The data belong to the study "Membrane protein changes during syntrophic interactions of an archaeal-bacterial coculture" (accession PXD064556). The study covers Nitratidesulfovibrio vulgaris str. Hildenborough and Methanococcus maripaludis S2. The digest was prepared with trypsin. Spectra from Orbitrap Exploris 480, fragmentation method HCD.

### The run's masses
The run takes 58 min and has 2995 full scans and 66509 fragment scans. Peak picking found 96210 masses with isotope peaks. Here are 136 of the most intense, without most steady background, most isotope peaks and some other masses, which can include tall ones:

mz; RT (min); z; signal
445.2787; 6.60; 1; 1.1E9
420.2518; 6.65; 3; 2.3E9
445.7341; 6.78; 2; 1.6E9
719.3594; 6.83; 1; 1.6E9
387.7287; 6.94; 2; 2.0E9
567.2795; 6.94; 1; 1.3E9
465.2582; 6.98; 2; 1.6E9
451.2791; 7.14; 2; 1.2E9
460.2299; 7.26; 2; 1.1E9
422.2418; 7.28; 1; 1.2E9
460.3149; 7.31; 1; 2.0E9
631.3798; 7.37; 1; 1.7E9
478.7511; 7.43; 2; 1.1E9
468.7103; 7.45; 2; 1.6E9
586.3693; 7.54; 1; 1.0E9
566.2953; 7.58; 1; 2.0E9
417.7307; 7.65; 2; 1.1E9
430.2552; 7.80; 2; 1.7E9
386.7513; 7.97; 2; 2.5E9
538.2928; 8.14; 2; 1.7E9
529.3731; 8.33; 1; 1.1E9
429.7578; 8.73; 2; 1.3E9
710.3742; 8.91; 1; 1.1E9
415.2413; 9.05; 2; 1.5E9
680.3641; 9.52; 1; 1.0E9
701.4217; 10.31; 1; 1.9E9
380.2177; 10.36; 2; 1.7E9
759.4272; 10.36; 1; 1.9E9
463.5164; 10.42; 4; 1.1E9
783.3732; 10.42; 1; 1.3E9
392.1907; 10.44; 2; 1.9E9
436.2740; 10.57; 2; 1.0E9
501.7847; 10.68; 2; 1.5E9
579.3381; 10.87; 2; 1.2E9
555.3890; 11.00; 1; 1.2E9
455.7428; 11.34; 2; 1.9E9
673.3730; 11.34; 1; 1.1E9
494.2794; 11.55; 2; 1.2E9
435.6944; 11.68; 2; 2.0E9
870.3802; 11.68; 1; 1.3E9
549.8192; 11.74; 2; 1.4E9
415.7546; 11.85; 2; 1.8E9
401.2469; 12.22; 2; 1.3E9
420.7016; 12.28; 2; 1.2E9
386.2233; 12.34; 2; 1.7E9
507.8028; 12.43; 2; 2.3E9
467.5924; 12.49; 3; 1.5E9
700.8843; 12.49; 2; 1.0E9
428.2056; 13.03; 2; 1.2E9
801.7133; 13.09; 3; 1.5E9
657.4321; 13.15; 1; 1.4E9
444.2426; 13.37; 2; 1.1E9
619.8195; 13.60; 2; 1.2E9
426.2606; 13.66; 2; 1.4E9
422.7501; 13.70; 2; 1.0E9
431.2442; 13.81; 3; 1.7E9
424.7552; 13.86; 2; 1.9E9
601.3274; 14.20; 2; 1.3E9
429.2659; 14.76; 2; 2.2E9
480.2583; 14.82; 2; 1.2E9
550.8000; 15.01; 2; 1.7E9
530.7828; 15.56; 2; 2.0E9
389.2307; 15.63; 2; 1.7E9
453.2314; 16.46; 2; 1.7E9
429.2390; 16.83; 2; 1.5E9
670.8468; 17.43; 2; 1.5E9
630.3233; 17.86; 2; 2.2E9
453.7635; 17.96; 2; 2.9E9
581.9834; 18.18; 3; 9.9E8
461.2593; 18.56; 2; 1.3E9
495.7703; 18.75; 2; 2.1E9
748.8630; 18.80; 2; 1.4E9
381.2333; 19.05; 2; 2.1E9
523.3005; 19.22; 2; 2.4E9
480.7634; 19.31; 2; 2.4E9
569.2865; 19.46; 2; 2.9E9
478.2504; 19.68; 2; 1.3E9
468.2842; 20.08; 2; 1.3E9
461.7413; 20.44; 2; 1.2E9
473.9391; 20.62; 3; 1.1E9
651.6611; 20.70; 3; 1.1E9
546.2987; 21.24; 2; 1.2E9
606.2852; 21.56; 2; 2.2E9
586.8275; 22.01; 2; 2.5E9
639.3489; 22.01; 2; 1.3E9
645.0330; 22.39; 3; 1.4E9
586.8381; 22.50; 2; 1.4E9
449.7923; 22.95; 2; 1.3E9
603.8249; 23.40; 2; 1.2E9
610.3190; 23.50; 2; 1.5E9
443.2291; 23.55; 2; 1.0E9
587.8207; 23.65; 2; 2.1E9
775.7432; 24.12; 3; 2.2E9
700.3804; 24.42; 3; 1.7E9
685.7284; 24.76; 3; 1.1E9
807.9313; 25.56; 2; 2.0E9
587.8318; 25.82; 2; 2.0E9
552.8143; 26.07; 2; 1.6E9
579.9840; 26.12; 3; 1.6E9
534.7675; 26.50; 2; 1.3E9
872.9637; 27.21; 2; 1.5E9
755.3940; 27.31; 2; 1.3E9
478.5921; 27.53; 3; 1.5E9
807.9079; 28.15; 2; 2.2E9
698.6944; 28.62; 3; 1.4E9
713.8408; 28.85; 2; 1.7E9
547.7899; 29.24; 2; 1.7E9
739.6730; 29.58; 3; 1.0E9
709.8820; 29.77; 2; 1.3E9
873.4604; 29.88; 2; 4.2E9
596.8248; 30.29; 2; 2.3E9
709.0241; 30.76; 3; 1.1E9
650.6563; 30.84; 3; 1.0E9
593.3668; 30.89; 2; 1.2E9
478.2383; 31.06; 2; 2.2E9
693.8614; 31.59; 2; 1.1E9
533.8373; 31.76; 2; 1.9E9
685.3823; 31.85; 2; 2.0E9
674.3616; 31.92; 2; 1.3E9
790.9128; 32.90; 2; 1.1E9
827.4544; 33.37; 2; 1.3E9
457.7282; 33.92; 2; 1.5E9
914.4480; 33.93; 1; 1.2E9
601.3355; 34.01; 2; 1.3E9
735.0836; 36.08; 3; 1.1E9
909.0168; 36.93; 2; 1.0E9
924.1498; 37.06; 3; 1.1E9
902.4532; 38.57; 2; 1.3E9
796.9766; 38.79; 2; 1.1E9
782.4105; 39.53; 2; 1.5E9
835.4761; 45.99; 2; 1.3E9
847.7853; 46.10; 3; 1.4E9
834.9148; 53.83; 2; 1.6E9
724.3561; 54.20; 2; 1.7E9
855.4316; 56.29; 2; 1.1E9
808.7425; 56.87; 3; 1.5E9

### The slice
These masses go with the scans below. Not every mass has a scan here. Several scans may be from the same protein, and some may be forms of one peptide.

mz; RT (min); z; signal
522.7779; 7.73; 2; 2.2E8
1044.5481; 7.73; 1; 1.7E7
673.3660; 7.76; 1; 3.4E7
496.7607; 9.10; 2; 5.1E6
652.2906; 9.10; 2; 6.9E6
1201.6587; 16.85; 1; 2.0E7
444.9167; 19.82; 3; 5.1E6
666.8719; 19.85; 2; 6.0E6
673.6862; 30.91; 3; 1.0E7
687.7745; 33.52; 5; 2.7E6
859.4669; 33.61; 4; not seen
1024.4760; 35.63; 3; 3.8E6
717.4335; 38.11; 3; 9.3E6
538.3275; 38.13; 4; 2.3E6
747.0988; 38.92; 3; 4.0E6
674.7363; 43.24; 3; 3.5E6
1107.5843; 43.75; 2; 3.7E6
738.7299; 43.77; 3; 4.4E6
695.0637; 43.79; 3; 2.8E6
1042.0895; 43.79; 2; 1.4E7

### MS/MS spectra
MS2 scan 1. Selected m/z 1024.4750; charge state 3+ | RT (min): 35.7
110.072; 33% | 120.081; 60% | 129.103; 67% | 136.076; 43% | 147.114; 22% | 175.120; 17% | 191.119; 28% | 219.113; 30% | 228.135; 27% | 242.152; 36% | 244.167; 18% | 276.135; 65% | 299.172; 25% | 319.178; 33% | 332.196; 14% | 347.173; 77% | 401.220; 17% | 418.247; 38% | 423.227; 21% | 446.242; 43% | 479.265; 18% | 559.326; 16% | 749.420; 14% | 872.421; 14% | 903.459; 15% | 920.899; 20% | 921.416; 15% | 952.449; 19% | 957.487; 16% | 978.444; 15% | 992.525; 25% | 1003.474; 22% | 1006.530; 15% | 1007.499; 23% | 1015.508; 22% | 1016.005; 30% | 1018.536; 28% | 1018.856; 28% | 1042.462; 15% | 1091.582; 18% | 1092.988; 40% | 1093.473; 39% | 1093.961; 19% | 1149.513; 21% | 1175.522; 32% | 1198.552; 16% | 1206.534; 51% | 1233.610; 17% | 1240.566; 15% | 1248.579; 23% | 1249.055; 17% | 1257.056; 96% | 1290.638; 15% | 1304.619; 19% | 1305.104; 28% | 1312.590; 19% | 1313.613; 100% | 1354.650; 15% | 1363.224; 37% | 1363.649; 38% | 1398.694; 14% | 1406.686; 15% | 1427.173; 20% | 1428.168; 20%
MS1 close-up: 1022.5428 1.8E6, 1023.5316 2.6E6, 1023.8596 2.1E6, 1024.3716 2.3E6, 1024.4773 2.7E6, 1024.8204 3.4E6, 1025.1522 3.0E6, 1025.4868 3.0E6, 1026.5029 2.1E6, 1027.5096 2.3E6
Peptide call: FAGAVLTNLTQDHLDYHGDMETYFNAK (very likely, 90%)
Identified fragments: 147.114 [y1], 332.196 [y3], 479.265 [y4], 872.421 [y7], 1003.474 [y8], 1175.522 [y10], 1312.590 [y11], 920.899 [y15^2], 1042.462 [y17^2], 1092.988 [y18^2], 1149.513 [y19^2], 1206.534 [y20^2], 1257.056 [y21^2], 1313.613 [y22^2], 1427.173 [y25^2], 219.113 [b2], 276.135 [b3], 347.173 [b4], 446.242 [b5], 559.326 [b6], 129.103 [y1-H2O], 1304.619 [y22-H2O^2], 1305.104 [y22-NH3^2], 1354.650 [y23-NH3^2], 191.119 [a2], 319.178 [a4], 418.247 [a5], 228.135 [NL internal], 299.172 [AGAV internal], 110.072 [immonium H], 120.081 [immonium F], 136.076 [immonium Y]

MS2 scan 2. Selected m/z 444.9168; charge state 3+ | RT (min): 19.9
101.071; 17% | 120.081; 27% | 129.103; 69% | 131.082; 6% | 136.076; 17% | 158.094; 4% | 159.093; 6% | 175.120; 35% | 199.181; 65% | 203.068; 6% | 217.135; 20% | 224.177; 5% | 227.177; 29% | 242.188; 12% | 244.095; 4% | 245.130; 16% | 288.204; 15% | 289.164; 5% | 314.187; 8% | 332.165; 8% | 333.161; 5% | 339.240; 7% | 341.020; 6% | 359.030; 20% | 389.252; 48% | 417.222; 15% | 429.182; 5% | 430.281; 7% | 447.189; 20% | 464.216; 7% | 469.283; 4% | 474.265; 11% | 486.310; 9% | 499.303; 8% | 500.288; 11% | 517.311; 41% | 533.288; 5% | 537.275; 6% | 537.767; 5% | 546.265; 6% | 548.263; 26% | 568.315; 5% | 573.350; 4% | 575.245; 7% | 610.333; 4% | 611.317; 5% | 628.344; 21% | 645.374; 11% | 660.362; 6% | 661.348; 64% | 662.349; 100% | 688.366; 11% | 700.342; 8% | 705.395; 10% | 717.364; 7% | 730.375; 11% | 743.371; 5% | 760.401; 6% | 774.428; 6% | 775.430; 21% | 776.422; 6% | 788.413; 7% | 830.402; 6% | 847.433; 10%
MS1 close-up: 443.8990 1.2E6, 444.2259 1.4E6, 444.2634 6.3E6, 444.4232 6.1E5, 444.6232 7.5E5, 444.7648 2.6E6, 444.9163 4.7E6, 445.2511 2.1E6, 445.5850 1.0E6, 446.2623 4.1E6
Peptide call: KLPFSDQQTIR (near certain, 99%)
Identified fragments: 175.120 [y1], 288.204 [y2], 389.252 [y3], 517.311 [y4], 645.374 [y5], 760.401 [y6], 847.433 [y7], 242.188 [b2], 339.240 [b3], 486.310 [b4], 688.366 [b6], 158.094 [y1-NH3], 499.303 [y4-H2O], 500.288 [y4-NH3], 628.344 [y5-NH3], 314.187 [y5-H2O^2], 743.371 [y6-NH3], 830.402 [y7-NH3], 537.275 [y9-H2O^2], 537.767 [y9-NH3^2], 224.177 [b2-H2O], 469.283 [b4-NH3], 332.165 [PFS internal], 447.189 [PFSD internal], 575.245 [PFSDQ internal], 101.071 [immonium Q], 120.081 [immonium F]

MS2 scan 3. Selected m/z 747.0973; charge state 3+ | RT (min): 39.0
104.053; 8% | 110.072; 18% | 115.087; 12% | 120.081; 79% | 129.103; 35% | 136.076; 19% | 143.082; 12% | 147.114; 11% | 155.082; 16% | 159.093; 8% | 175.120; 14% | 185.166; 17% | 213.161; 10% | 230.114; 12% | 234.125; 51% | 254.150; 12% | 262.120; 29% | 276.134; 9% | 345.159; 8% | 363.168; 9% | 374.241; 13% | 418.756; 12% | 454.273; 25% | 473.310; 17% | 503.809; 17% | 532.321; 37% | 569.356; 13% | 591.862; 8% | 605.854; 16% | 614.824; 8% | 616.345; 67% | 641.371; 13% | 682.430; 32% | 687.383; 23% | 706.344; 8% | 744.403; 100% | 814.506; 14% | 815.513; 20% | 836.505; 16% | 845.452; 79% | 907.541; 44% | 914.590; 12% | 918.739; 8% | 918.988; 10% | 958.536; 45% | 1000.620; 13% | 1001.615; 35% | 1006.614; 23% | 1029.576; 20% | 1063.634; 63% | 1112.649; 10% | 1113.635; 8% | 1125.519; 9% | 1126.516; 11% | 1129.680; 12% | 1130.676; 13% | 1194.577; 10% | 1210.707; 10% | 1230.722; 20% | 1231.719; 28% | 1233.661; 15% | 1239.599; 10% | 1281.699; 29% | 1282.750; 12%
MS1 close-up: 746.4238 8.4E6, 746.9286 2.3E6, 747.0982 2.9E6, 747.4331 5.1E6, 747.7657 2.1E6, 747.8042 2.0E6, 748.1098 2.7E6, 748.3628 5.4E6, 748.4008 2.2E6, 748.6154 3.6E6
Peptide call: RLLADLPGAVGFALTGAPVSGTR (near certain, 99%)
Identified fragments: 175.120 [y1], 616.345 [y6], 687.383 [y7], 744.403 [y8], 845.452 [y9], 958.536 [y10], 1029.576 [y11], 1233.661 [y13], 682.430 [b6], 836.505 [b8], 418.756 [b8^2], 907.541 [b9], 454.273 [b9^2], 1006.614 [b10], 503.809 [b10^2], 1063.634 [b11], 532.321 [b11^2], 1210.707 [b12], 605.854 [b12^2], 641.371 [b13^2], 155.082 [PG internal], 230.114 [TGA internal], 276.134 [GFA internal], 120.081 [immonium F]
Looks chimeric with: NFTQSVDLIVNLK [z=2] - 147.114 [y1], 262.120 [b2], 363.168 [b3], 374.241 [y3], 473.310 [y4], 814.506 [y7]

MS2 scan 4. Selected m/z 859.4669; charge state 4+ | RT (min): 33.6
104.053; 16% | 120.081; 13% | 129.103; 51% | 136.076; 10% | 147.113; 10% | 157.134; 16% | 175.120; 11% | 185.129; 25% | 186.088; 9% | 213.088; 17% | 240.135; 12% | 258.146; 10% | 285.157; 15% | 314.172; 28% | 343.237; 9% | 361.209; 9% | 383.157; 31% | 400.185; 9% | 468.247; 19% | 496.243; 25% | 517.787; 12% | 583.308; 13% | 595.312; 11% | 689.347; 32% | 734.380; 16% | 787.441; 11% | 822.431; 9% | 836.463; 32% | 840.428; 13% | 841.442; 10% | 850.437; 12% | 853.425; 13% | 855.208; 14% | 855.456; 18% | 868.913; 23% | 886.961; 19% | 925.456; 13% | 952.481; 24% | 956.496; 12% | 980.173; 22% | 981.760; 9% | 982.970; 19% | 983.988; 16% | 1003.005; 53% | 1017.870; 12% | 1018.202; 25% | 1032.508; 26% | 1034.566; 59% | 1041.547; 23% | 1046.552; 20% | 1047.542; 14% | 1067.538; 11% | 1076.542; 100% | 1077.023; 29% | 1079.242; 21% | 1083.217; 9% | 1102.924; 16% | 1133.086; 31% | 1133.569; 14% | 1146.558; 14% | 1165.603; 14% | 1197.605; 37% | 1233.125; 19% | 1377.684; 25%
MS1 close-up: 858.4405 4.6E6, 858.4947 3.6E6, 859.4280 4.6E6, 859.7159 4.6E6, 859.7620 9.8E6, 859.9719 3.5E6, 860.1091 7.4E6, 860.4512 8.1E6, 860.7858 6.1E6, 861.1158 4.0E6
Peptide call: KAIALALEMLRPGDALLVAGKGHEDYQQVGDR (very likely, 90%)
Identified fragments: 175.120 [y1], 1377.684 [y25^2], 956.496 [y26^3], 980.173 [y27^3], 1017.870 [y28^3], 1041.547 [y29^3], 1079.242 [y30^3], 1102.924 [y31^3], 855.208 [prec-NH3^4], 104.053 [immonium M], 136.076 [immonium Y], 855.456 [prec-NH3^4 isotope], 1018.202 [y28^3 isotope]
Looks chimeric with: QGVDIVDLGMGNPDMPTPQHIVDK [z=3] - 147.113 [y1], 186.088 [b2], 285.157 [b3], 361.209 [y3], 400.185 [b4], 836.463 [y7], 1034.566 [y9]

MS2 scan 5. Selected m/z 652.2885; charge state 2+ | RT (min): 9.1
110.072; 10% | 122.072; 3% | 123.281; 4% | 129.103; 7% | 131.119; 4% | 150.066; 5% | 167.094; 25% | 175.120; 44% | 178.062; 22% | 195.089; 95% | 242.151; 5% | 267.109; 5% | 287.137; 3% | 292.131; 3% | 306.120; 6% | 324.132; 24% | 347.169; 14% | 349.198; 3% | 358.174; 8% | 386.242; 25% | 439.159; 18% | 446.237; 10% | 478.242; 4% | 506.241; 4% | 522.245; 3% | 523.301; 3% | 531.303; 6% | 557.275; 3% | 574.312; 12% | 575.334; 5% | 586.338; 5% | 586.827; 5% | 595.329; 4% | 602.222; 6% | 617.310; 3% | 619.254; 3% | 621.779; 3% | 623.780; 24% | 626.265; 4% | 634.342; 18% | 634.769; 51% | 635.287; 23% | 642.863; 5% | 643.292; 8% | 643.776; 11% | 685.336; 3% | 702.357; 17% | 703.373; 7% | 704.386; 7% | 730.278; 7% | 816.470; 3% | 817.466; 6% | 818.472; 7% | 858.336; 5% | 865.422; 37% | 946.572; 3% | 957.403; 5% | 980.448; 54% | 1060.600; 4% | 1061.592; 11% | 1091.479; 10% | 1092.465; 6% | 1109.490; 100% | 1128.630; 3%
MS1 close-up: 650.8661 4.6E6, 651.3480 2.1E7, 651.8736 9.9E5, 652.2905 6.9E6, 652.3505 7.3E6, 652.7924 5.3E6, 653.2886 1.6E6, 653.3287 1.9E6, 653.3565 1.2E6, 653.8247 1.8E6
Peptide call: GHEDYQQVGDR (near certain, 99%)
Identified fragments: 175.120 [y1], 347.169 [y3], 446.237 [y4], 702.357 [y6], 865.422 [y7], 980.448 [y8], 1109.490 [y9], 623.780 [y10^2], 195.089 [b2], 324.132 [b3], 439.159 [b4], 602.222 [b5], 730.278 [b6], 858.336 [b7], 957.403 [b8], 557.275 [y5-NH3], 685.336 [y6-NH3], 1091.479 [y9-H2O], 1092.465 [y9-NH3], 306.120 [b3-H2O], 167.094 [a2], 643.776 [prec-NH3^2], 267.109 [HE internal], 292.131 [YQ internal], 110.072 [immonium H]

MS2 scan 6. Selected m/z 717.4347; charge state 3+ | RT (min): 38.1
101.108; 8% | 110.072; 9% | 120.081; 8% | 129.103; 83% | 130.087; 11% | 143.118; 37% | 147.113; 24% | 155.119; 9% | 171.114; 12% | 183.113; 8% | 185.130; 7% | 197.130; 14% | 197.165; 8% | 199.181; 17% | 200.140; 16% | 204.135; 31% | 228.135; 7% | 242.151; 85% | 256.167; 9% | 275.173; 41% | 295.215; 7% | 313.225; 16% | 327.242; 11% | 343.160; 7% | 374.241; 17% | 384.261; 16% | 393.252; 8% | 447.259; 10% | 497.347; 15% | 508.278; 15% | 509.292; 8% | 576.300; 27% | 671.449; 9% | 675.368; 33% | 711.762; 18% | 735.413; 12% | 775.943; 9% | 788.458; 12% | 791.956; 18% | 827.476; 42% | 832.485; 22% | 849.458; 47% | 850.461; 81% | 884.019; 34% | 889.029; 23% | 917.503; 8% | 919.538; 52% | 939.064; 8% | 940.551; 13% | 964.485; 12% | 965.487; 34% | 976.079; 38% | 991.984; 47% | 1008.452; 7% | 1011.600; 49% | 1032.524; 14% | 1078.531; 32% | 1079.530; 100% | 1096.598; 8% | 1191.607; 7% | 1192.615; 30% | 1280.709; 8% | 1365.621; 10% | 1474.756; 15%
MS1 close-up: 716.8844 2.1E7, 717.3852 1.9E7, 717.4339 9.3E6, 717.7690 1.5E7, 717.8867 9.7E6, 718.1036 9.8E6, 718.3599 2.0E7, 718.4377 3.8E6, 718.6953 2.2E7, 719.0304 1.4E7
Peptide call: KAIALALEMLRPGDALLVAGK (near certain, 99%)
Identified fragments: 147.113 [y1], 204.135 [y2], 275.173 [y3], 374.241 [y4], 671.449 [y7], 940.551 [y10], 735.413 [y14^2], 791.956 [y15^2], 827.476 [y16^2], 884.019 [y17^2], 919.538 [y18^2], 976.079 [y19^2], 1011.600 [y20^2], 200.140 [b2], 313.225 [b3], 384.261 [b4], 497.347 [b5], 775.943 [b15^2], 832.485 [b16^2], 889.029 [b17^2], 129.103 [y1-H2O], 130.087 [y1-NH3], 183.113 [b2-NH3], 295.215 [b3-H2O], 101.108 [a1], 711.762 [prec-NH3^3], 256.167 [AIA internal]
Looks chimeric with: GLGNAEHPTMLDELVEATGAK [z=3] - 171.114 [b2], 228.135 [b3], 447.259 [y5], 576.300 [y6], 675.368 [y7], 788.458 [y8], 917.503 [y9], 1032.524 [y10], 1365.621 [b13], 1474.756 [y14]

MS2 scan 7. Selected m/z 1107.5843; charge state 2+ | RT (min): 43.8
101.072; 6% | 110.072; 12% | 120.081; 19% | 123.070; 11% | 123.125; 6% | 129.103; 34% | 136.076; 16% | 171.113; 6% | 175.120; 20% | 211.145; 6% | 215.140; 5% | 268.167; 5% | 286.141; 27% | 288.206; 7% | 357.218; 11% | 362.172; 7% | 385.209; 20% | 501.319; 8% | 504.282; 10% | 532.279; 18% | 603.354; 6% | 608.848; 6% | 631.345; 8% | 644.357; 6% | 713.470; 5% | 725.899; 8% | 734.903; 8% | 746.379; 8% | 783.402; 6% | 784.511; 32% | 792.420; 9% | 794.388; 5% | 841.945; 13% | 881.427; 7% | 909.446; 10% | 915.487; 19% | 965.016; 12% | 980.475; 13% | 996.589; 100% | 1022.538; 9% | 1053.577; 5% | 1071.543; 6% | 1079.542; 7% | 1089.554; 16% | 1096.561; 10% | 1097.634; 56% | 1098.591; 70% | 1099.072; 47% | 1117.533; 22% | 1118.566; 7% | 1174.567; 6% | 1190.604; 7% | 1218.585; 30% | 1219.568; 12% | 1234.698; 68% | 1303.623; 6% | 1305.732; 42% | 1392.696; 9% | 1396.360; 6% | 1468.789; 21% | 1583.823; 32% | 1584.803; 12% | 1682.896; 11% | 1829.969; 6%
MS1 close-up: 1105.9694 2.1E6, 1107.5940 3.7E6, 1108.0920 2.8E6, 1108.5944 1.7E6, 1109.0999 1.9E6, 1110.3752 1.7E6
Peptide call: GLDVFVDYAHTPDALVNVLR (near certain, 99%)
Identified fragments: 175.120 [y1], 288.206 [y2], 501.319 [y4], 713.470 [y6], 784.511 [y7], 996.589 [y9], 1097.634 [y10], 1234.698 [y11], 1305.732 [y12], 1468.789 [y13], 734.903 [y13^2], 1583.823 [y14], 792.420 [y14^2], 1682.896 [y15], 841.945 [y15^2], 1829.969 [y16], 915.487 [y16^2], 965.016 [y17^2], 1022.538 [y18^2], 171.113 [b2], 286.141 [b3], 385.209 [b4], 532.279 [b5], 631.345 [b6], 746.379 [b7], 909.446 [b8], 980.475 [b9], 1117.533 [b10], 1218.585 [b11], 608.848 [y11-H2O^2], 644.357 [y12-H2O^2], 725.899 [y13-H2O^2], 783.402 [y14-H2O^2], 504.282 [a5], 603.354 [a6], 1098.591 [prec-H2O^2], 1099.072 [prec-NH3^2], 362.172 [DVF internal], 110.072 [immonium H], 120.081 [immonium F], 136.076 [immonium Y]

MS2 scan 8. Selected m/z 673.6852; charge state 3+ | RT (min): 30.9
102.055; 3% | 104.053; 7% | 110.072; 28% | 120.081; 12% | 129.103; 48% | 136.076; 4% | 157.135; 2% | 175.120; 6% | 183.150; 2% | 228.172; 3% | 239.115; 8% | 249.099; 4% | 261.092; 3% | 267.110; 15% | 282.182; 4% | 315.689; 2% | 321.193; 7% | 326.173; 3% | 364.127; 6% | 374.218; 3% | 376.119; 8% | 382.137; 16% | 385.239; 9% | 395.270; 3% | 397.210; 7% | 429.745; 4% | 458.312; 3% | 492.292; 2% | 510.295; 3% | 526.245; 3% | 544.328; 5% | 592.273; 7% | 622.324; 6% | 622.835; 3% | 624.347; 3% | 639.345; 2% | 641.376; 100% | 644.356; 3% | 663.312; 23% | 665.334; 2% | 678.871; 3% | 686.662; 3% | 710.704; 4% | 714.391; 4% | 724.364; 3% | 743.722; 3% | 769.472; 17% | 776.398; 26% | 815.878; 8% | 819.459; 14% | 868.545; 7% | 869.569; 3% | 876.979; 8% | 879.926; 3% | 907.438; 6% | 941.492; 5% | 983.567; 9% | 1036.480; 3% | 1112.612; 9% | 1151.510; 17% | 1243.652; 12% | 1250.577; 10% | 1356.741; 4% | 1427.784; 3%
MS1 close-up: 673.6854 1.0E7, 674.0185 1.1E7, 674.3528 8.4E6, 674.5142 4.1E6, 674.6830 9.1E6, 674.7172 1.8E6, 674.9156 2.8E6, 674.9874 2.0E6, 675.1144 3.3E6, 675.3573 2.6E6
Peptide call: HEDPLAIMEDVKPGLAGAR (near certain, 99%)
Identified fragments: 175.120 [y1], 374.218 [y4], 544.328 [y6], 641.376 [y7], 321.193 [y7^2], 769.472 [y8], 385.239 [y8^2], 868.545 [y9], 983.567 [y10], 492.292 [y10^2], 1112.612 [y11], 1243.652 [y12], 622.324 [y12^2], 1356.741 [y13], 678.871 [y13^2], 1427.784 [y14], 714.391 [y14^2], 819.459 [y16^2], 876.979 [y17^2], 941.492 [y18^2], 267.110 [b2], 382.137 [b3], 592.273 [b5], 663.312 [b6], 776.398 [b7], 907.438 [b8], 1036.480 [b9], 1151.510 [b10], 1250.577 [b11], 624.347 [y7-NH3], 249.099 [b2-H2O], 364.127 [b3-H2O], 239.115 [a2], 228.172 [VK internal], 261.092 [ME internal], 282.182 [PLA internal], 326.173 [DPL internal], 376.119 [MED internal], 395.270 [PLAI internal], 397.210 [DPLA internal], 102.055 [immonium E], 104.053 [immonium M], 110.072 [immonium H]

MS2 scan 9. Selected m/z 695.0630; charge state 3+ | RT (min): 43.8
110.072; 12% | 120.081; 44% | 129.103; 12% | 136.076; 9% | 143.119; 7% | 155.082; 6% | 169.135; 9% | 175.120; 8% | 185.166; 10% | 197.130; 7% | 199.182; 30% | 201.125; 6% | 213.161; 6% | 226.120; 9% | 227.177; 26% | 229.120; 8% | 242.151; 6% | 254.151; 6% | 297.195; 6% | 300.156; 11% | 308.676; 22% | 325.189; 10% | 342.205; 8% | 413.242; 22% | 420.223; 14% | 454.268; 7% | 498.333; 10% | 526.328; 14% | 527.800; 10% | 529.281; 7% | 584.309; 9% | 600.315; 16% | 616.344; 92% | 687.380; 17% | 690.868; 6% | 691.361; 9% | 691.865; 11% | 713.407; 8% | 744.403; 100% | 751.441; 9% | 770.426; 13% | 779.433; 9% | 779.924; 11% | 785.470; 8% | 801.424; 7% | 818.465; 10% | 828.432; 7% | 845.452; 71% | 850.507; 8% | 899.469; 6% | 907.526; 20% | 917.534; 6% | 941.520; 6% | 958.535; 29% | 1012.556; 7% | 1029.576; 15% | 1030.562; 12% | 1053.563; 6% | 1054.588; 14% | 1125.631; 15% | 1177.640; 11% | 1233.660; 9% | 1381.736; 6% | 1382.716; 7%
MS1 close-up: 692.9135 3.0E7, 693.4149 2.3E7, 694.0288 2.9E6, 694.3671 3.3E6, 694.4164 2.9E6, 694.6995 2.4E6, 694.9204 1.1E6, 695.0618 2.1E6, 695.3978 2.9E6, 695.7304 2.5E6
Relative to scan 3, the neutral mass is about 156.10 Da lighter. Shared peaks include that scan's y1, y6, y7, y8, y9, y10, y11 and y13. Shifted by that mass: that scan's b6 to 526.328 (b5 here), b9 to 751.441 (b8 here), b10 to 850.507 (b9 here), b11 to 907.526 (b10 here), b12 to 1054.588 (b11 here).
Peptide call: LLADLPGAVGFALTGAPVSGTR (near certain, 99%)
Identified fragments: 175.120 [y1], 420.223 [y4], 616.344 [y6], 308.676 [y6^2], 687.380 [y7], 744.403 [y8], 845.452 [y9], 958.535 [y10], 1029.576 [y11], 1233.660 [y13], 779.433 [y17^2], 227.177 [b2], 413.242 [b4], 526.328 [b5], 751.441 [b8], 850.507 [b9], 907.526 [b10], 1054.588 [b11], 1125.631 [b12], 828.432 [y9-NH3], 941.520 [y10-NH3], 1012.556 [y11-NH3], 770.426 [y17-H2O^2], 199.182 [a2], 498.333 [a5], 155.082 [PG internal], 169.135 [PV-CO internal], 197.130 [PV internal], 201.125 [DL-CO internal], 226.120 [PGA internal], 229.120 [DL internal], 300.156 [LAD internal], 325.189 [PGAV internal], 529.281 [PGAVGF internal], 120.081 [immonium F]

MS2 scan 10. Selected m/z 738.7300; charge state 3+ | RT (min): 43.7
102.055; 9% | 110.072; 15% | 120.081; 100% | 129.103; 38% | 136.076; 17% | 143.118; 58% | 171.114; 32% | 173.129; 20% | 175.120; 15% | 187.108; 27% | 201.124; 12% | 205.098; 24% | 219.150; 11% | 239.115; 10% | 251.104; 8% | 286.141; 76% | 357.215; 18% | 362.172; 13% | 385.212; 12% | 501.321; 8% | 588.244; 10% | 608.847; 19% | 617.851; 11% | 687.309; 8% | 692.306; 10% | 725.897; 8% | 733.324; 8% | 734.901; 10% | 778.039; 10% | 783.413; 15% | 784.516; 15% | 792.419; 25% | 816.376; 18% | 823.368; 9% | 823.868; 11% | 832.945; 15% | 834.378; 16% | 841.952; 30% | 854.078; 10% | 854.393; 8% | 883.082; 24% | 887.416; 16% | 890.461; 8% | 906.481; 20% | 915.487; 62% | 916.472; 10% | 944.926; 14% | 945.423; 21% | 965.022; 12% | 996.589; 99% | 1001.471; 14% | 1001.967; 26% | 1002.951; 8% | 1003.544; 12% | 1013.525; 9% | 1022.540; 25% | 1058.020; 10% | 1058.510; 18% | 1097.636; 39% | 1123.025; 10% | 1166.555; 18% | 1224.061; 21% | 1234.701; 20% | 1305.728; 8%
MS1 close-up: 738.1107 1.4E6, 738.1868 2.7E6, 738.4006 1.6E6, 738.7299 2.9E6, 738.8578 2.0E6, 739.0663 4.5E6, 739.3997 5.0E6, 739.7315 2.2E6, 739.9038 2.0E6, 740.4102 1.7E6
Same neutral mass as scan 7, in a different charge state and at about the same time. Shared peaks include that scan's y11, y12, y13^2, y14^2, y15^2, y16^2, y17^2 and y18^2.
Peptide call: GLDVFVDYAHTPDALVNVLR (near certain, 99%)
Identified fragments: 175.120 [y1], 501.321 [y4], 784.516 [y7], 996.589 [y9], 1097.636 [y10], 1234.701 [y11], 617.851 [y11^2], 1305.728 [y12], 734.901 [y13^2], 792.419 [y14^2], 841.952 [y15^2], 915.487 [y16^2], 965.022 [y17^2], 1022.540 [y18^2], 171.114 [b2], 286.141 [b3], 385.212 [b4], 608.847 [y11-H2O^2], 725.897 [y13-H2O^2], 783.413 [y14-H2O^2], 832.945 [y15-H2O^2], 906.481 [y16-H2O^2], 1013.525 [y18-H2O^2], 143.118 [a2], 357.215 [a4], 239.115 [HT internal], 362.172 [DVF internal], 110.072 [immonium H], 120.081 [immonium F], 136.076 [immonium Y]

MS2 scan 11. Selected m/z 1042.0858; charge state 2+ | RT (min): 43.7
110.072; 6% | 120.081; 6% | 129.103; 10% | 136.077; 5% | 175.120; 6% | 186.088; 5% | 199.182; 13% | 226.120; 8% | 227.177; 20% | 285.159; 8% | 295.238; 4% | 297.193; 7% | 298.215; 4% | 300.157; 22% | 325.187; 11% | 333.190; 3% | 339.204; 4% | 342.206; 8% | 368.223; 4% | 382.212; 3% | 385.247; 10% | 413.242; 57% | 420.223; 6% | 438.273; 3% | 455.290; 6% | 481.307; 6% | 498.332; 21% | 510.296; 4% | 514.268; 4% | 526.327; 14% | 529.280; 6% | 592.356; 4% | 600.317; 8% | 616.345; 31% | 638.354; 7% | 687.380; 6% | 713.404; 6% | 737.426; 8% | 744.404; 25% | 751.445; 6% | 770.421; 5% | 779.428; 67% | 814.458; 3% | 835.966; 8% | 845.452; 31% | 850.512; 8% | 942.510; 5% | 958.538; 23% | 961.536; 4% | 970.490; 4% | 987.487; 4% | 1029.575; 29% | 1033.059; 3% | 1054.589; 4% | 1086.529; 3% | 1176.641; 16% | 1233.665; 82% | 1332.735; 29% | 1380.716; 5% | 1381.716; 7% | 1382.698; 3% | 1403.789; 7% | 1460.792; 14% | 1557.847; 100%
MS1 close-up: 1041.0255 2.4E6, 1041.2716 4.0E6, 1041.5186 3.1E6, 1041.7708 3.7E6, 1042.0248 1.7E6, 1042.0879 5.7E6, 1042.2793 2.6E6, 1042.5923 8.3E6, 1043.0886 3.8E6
Same neutral mass as scan 9, at another charge and at about the same time. The peaks in common include scan 9's y6, y7, y8, y9, y10, y11, y13 and y17^2.
Peptide call: LLADLPGAVGFALTGAPVSGTR (near certain, 99%)
Identified fragments: 175.120 [y1], 333.190 [y3], 420.223 [y4], 616.345 [y6], 687.380 [y7], 744.404 [y8], 845.452 [y9], 958.538 [y10], 1029.575 [y11], 1176.641 [y12], 1233.665 [y13], 1332.735 [y14], 1460.792 [y16], 1557.847 [y17], 779.428 [y17^2], 835.966 [y18^2], 227.177 [b2], 298.215 [b3], 413.242 [b4], 526.327 [b5], 751.445 [b8], 850.512 [b9], 770.421 [y17-H2O^2], 199.182 [a2], 385.247 [a4], 498.332 [a5], 226.120 [PGA internal], 285.159 [GAVG internal], 300.157 [LAD internal], 325.187 [PGAV internal], 339.204 [LPGA internal], 382.212 [PGAVG internal], 529.280 [PGAVGF internal], 120.081 [immonium F]

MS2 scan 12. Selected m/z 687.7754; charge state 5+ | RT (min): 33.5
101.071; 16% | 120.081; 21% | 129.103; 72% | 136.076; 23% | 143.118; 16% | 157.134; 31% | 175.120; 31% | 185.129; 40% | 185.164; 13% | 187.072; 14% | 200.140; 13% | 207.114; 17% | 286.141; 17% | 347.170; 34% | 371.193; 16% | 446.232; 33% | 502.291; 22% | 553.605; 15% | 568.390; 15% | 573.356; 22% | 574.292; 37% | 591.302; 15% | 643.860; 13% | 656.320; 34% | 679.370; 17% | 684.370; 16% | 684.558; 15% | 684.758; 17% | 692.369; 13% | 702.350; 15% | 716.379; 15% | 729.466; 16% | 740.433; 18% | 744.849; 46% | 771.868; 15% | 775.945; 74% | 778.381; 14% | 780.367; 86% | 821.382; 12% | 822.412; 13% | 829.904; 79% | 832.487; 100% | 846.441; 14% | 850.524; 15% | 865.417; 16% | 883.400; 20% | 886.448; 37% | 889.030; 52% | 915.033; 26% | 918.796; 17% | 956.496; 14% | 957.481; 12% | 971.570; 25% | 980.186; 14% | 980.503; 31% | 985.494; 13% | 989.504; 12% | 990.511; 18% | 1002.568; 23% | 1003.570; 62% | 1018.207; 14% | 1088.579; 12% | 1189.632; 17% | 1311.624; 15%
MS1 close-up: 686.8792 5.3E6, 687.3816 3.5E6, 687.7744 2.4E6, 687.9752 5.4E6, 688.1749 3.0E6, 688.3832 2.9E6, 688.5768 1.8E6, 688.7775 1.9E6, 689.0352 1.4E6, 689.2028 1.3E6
The same neutral mass as scan 4, at another charge and at about the same time. Recurring here: scan 4's y1, y26^3 and y27^3.
Peptide call: KAIALALEMLRPGDALLVAGKGHEDYQQVGDR (near certain, 99%)
Identified fragments: 175.120 [y1], 347.170 [y3], 446.232 [y4], 574.292 [y5], 702.350 [y6], 865.417 [y7], 744.849 [y13^2], 780.367 [y14^2], 829.904 [y15^2], 553.605 [y15^3], 886.448 [y16^2], 591.302 [y16^3], 918.796 [y25^3], 956.496 [y26^3], 980.186 [y27^3], 200.140 [b2], 568.390 [b6], 740.433 [b14^2], 775.945 [b15^2], 832.487 [b16^2], 889.030 [b17^2], 821.382 [y15-NH3^2], 684.370 [prec-NH3^5], 157.134 [AI-CO internal], 185.129 [AI internal], 187.072 [DA internal], 101.071 [immonium Q], 136.076 [immonium Y]

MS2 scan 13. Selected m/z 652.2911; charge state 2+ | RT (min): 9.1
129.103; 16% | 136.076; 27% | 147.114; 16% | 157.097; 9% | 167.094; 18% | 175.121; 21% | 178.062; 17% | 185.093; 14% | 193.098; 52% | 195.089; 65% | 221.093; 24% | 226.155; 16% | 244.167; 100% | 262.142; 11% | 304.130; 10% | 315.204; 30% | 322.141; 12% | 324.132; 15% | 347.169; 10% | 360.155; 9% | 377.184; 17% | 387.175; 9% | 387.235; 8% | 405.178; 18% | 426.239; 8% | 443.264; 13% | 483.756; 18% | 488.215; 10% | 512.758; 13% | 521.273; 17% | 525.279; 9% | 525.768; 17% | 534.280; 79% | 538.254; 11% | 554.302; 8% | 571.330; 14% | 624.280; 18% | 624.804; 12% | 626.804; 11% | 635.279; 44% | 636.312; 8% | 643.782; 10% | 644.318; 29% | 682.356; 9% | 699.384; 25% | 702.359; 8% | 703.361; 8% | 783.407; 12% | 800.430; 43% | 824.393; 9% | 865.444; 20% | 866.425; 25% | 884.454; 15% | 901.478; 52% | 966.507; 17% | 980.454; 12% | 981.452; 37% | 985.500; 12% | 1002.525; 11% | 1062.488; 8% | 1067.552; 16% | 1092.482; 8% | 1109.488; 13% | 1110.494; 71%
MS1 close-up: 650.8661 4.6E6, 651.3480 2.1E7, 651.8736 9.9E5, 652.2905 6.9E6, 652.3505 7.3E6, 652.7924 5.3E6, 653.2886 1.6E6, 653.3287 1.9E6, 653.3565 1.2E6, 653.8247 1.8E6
Same precursor as scan 5 and at about the same time. The peaks in common include that scan's b2, b3, y1, y3, y6, y8 and y9.
Peptide call: GHEDYQQVGDR (near certain, 99%)
Identified fragments: 175.121 [y1], 347.169 [y3], 702.359 [y6], 980.454 [y8], 1109.488 [y9], 195.089 [b2], 324.132 [b3], 1092.482 [y9-NH3], 167.094 [a2], 643.782 [prec-NH3^2], 136.076 [immonium Y]

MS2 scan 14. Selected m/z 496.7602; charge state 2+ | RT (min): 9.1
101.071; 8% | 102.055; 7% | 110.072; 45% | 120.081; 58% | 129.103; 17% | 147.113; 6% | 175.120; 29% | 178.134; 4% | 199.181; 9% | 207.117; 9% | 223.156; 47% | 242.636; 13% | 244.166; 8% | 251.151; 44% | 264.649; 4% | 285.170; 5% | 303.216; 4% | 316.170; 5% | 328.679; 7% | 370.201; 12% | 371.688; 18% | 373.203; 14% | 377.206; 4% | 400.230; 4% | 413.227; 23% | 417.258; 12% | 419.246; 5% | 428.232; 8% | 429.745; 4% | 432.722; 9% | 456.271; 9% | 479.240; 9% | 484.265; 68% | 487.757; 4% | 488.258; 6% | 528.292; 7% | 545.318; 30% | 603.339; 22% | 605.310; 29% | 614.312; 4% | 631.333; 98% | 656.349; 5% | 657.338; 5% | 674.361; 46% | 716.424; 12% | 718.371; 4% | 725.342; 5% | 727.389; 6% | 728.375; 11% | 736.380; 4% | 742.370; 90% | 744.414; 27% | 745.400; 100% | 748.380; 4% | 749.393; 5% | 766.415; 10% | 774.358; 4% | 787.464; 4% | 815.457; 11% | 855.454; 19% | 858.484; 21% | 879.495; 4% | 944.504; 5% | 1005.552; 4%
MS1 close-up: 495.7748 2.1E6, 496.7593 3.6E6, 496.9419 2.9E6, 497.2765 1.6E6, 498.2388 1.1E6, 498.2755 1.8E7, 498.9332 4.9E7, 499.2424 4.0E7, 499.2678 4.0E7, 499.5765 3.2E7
Peptide call: HLHGEMLR (near certain, 99%)
Identified fragments: 175.120 [y1], 419.246 [y3], 605.310 [y5], 742.370 [y6], 371.688 [y6^2], 855.454 [y7], 428.232 [y7^2], 251.151 [b2], 725.342 [y6-NH3], 370.201 [b3-H2O], 223.156 [a2], 487.757 [prec-H2O^2], 102.055 [immonium E], 110.072 [immonium H]
Looks chimeric with: RQQAFIAEQNKR [z=3] - 285.170 [b2], 303.216 [y2], 413.227 [b3], 417.258 [y3], 484.265 [b4], 545.318 [y4], 631.333 [b5], 674.361 [y5], 744.414 [b6], 745.400 [y6], 815.457 [b7], 858.484 [y7], 944.504 [b8], 1005.552 [y8]

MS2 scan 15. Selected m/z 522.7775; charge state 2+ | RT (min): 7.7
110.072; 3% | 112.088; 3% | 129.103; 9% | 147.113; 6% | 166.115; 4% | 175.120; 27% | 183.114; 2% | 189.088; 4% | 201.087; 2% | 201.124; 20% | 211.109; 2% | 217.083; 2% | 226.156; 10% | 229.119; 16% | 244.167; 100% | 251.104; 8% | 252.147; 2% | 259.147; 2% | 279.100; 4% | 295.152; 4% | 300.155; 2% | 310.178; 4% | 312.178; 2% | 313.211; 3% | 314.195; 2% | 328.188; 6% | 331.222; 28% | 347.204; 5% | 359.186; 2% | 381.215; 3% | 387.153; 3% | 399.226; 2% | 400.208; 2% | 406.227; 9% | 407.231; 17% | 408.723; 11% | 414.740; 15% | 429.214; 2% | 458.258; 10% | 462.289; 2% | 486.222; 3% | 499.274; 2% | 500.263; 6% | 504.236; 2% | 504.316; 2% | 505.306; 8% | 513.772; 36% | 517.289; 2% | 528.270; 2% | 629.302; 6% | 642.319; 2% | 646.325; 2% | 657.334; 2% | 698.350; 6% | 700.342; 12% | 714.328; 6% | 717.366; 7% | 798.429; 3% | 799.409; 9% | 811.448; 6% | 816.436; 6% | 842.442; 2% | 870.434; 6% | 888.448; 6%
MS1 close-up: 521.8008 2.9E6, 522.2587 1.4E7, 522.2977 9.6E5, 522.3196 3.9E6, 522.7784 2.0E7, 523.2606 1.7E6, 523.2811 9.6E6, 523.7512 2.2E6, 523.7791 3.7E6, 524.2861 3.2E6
Peptide call: EVVAEADRR (near certain, 99%)
Identified fragments: 175.120 [y1], 331.222 [y2], 517.289 [y4], 259.147 [y4^2], 646.325 [y5], 717.366 [y6], 359.186 [y6^2], 816.436 [y7], 408.723 [y7^2], 458.258 [y8^2], 229.119 [b2], 328.188 [b3], 399.226 [b4], 528.270 [b5], 714.328 [b7], 870.434 [b8], 313.211 [y2-H2O], 314.195 [y2-NH3], 499.274 [y4-H2O], 500.263 [y4-NH3], 629.302 [y5-NH3], 700.342 [y6-NH3], 798.429 [y7-H2O], 799.409 [y7-NH3], 400.208 [y7-NH3^2], 211.109 [b2-H2O], 310.178 [b3-H2O], 381.215 [b4-H2O], 201.124 [a2], 842.442 [a8], 513.772 [prec-H2O^2], 201.087 [AE internal], 300.155 [VAE internal], 387.153 [AEAD internal], 112.088 [immonium R-NH3]

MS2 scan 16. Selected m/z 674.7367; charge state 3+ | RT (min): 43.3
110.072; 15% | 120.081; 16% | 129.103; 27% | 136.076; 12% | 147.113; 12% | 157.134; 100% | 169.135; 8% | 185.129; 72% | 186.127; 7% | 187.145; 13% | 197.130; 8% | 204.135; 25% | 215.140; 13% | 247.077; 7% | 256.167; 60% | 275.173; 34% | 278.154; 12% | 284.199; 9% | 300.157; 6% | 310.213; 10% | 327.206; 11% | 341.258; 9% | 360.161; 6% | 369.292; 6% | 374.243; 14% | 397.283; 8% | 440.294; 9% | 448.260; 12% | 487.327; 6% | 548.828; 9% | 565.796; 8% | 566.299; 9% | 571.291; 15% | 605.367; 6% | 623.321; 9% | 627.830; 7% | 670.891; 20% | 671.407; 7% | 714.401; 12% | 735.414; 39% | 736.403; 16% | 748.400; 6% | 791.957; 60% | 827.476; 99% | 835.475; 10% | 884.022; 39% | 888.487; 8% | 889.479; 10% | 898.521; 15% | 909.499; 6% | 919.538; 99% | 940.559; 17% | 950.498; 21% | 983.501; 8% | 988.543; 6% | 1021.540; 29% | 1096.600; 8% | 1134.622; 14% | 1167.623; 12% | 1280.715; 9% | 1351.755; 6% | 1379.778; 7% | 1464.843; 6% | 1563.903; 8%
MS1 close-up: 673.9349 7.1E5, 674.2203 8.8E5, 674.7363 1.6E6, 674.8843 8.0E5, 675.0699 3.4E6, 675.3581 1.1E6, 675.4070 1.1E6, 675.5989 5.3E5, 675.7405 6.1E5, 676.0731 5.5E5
Compared with scan 6, this peptide measures about 128.09 Da lighter. Shared peaks include that scan's y3, y4, y10, y14^2, y15^2, y16^2, y17^2 and y18^2. Shifted by that mass: scan 6's b3 to 185.129 (b2 here), b4 to 256.167 (b3 here).
Peptide call: AIALALEMLRPGDALLVAGK (near certain, 99%)
Identified fragments: 147.113 [y1], 204.135 [y2], 275.173 [y3], 374.243 [y4], 487.327 [y5], 940.559 [y10], 548.828 [y11^2], 605.367 [y12^2], 670.891 [y13^2], 735.414 [y14^2], 791.957 [y15^2], 827.476 [y16^2], 884.022 [y17^2], 919.538 [y18^2], 185.129 [b2], 256.167 [b3], 440.294 [b5], 1351.755 [b13], 129.103 [y1-H2O], 157.134 [a2], 284.199 [LVA internal], 300.157 [DAL internal], 397.283 [ALLV internal]
Looks chimeric with: LTIADVLNFSQK [z=2] - 215.140 [b2], 623.321 [y5], 736.403 [y6], 835.475 [y7], 950.498 [y8], 1021.540 [y9], 1134.622 [y10]

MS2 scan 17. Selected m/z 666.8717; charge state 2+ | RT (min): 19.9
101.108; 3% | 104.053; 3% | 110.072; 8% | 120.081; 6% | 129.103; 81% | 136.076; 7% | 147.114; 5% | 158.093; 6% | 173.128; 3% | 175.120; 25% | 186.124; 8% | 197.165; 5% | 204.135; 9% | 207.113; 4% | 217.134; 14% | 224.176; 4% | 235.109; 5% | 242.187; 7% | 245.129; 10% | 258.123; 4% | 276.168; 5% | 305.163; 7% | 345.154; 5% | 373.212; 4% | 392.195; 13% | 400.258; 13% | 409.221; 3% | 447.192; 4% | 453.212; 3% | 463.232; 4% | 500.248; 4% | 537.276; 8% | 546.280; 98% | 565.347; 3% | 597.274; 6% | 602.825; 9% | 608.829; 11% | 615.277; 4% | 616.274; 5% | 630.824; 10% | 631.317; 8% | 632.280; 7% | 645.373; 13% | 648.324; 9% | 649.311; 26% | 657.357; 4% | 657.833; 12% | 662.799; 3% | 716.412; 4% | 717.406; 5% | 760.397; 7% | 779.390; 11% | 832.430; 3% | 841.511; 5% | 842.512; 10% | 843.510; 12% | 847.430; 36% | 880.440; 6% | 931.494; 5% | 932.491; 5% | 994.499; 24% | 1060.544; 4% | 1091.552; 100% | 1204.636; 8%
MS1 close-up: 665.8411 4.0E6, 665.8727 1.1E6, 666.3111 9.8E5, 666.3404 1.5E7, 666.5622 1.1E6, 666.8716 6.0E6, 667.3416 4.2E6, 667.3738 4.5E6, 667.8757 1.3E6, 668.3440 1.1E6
Same neutral mass as scan 2, at another charge and at about the same time. The peaks in common include that scan's b2, y1, y5, y6 and y7.
Peptide call: KLPFSDQQTIR (near certain, 99%)
Identified fragments: 175.120 [y1], 645.373 [y5], 760.397 [y6], 847.430 [y7], 994.499 [y8], 1091.552 [y9], 546.280 [y9^2], 1204.636 [y10], 602.825 [y10^2], 242.187 [b2], 158.093 [y1-NH3], 537.276 [y9-H2O^2], 224.176 [b2-H2O], 101.108 [a1], 207.113 [FS-CO internal], 217.134 [PF-CO internal], 235.109 [FS internal], 245.129 [PF internal], 447.192 [PFSD internal], 120.081 [immonium F]

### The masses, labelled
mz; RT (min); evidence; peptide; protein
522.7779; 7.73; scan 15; EVVAEADRR; murE
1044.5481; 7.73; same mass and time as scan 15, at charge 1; EVVAEADRR; murE
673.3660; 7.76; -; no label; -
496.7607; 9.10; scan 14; HLHGEMLR; murE
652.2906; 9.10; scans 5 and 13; GHEDYQQVGDR; murE
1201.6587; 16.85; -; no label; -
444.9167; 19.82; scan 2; KLPFSDQQTIR; murE
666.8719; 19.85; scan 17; KLPFSDQQTIR; murE
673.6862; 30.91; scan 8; HEDPLAIMEDVKPGLAGAR; murE
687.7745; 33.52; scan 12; KAIALALEMLRPGDALLVAGKGHEDYQQVGDR; murE
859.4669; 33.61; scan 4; KAIALALEMLRPGDALLVAGKGHEDYQQVGDR; murE
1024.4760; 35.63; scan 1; FAGAVLTNLTQDHLDYHGDMETYFNAK; murE
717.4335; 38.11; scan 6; KAIALALEMLRPGDALLVAGK; murE
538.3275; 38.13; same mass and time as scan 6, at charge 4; KAIALALEMLRPGDALLVAGK; murE
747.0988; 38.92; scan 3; RLLADLPGAVGFALTGAPVSGTR; murE
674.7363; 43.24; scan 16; AIALALEMLRPGDALLVAGK; murE
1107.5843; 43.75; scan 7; GLDVFVDYAHTPDALVNVLR; murE
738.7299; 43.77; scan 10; GLDVFVDYAHTPDALVNVLR; murE
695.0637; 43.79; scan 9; LLADLPGAVGFALTGAPVSGTR; murE
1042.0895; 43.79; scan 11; LLADLPGAVGFALTGAPVSGTR; murE

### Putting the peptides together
- Scans 1, 2, 3, 4, 5, 6, 7, 8, 9, 10, 11, 12, 13, 14, 15, 16 and 17: 12 peptides of UDP-N-acetylmuramoyl-L-alanyl-D-glutamate--2,6-diaminopimelate ligase (murE, Q728U3, Nitratidesulfovibrio vulgaris). These scans cover residues 192-218, 243-273, 343-362 and 410-480 of its 486 residues.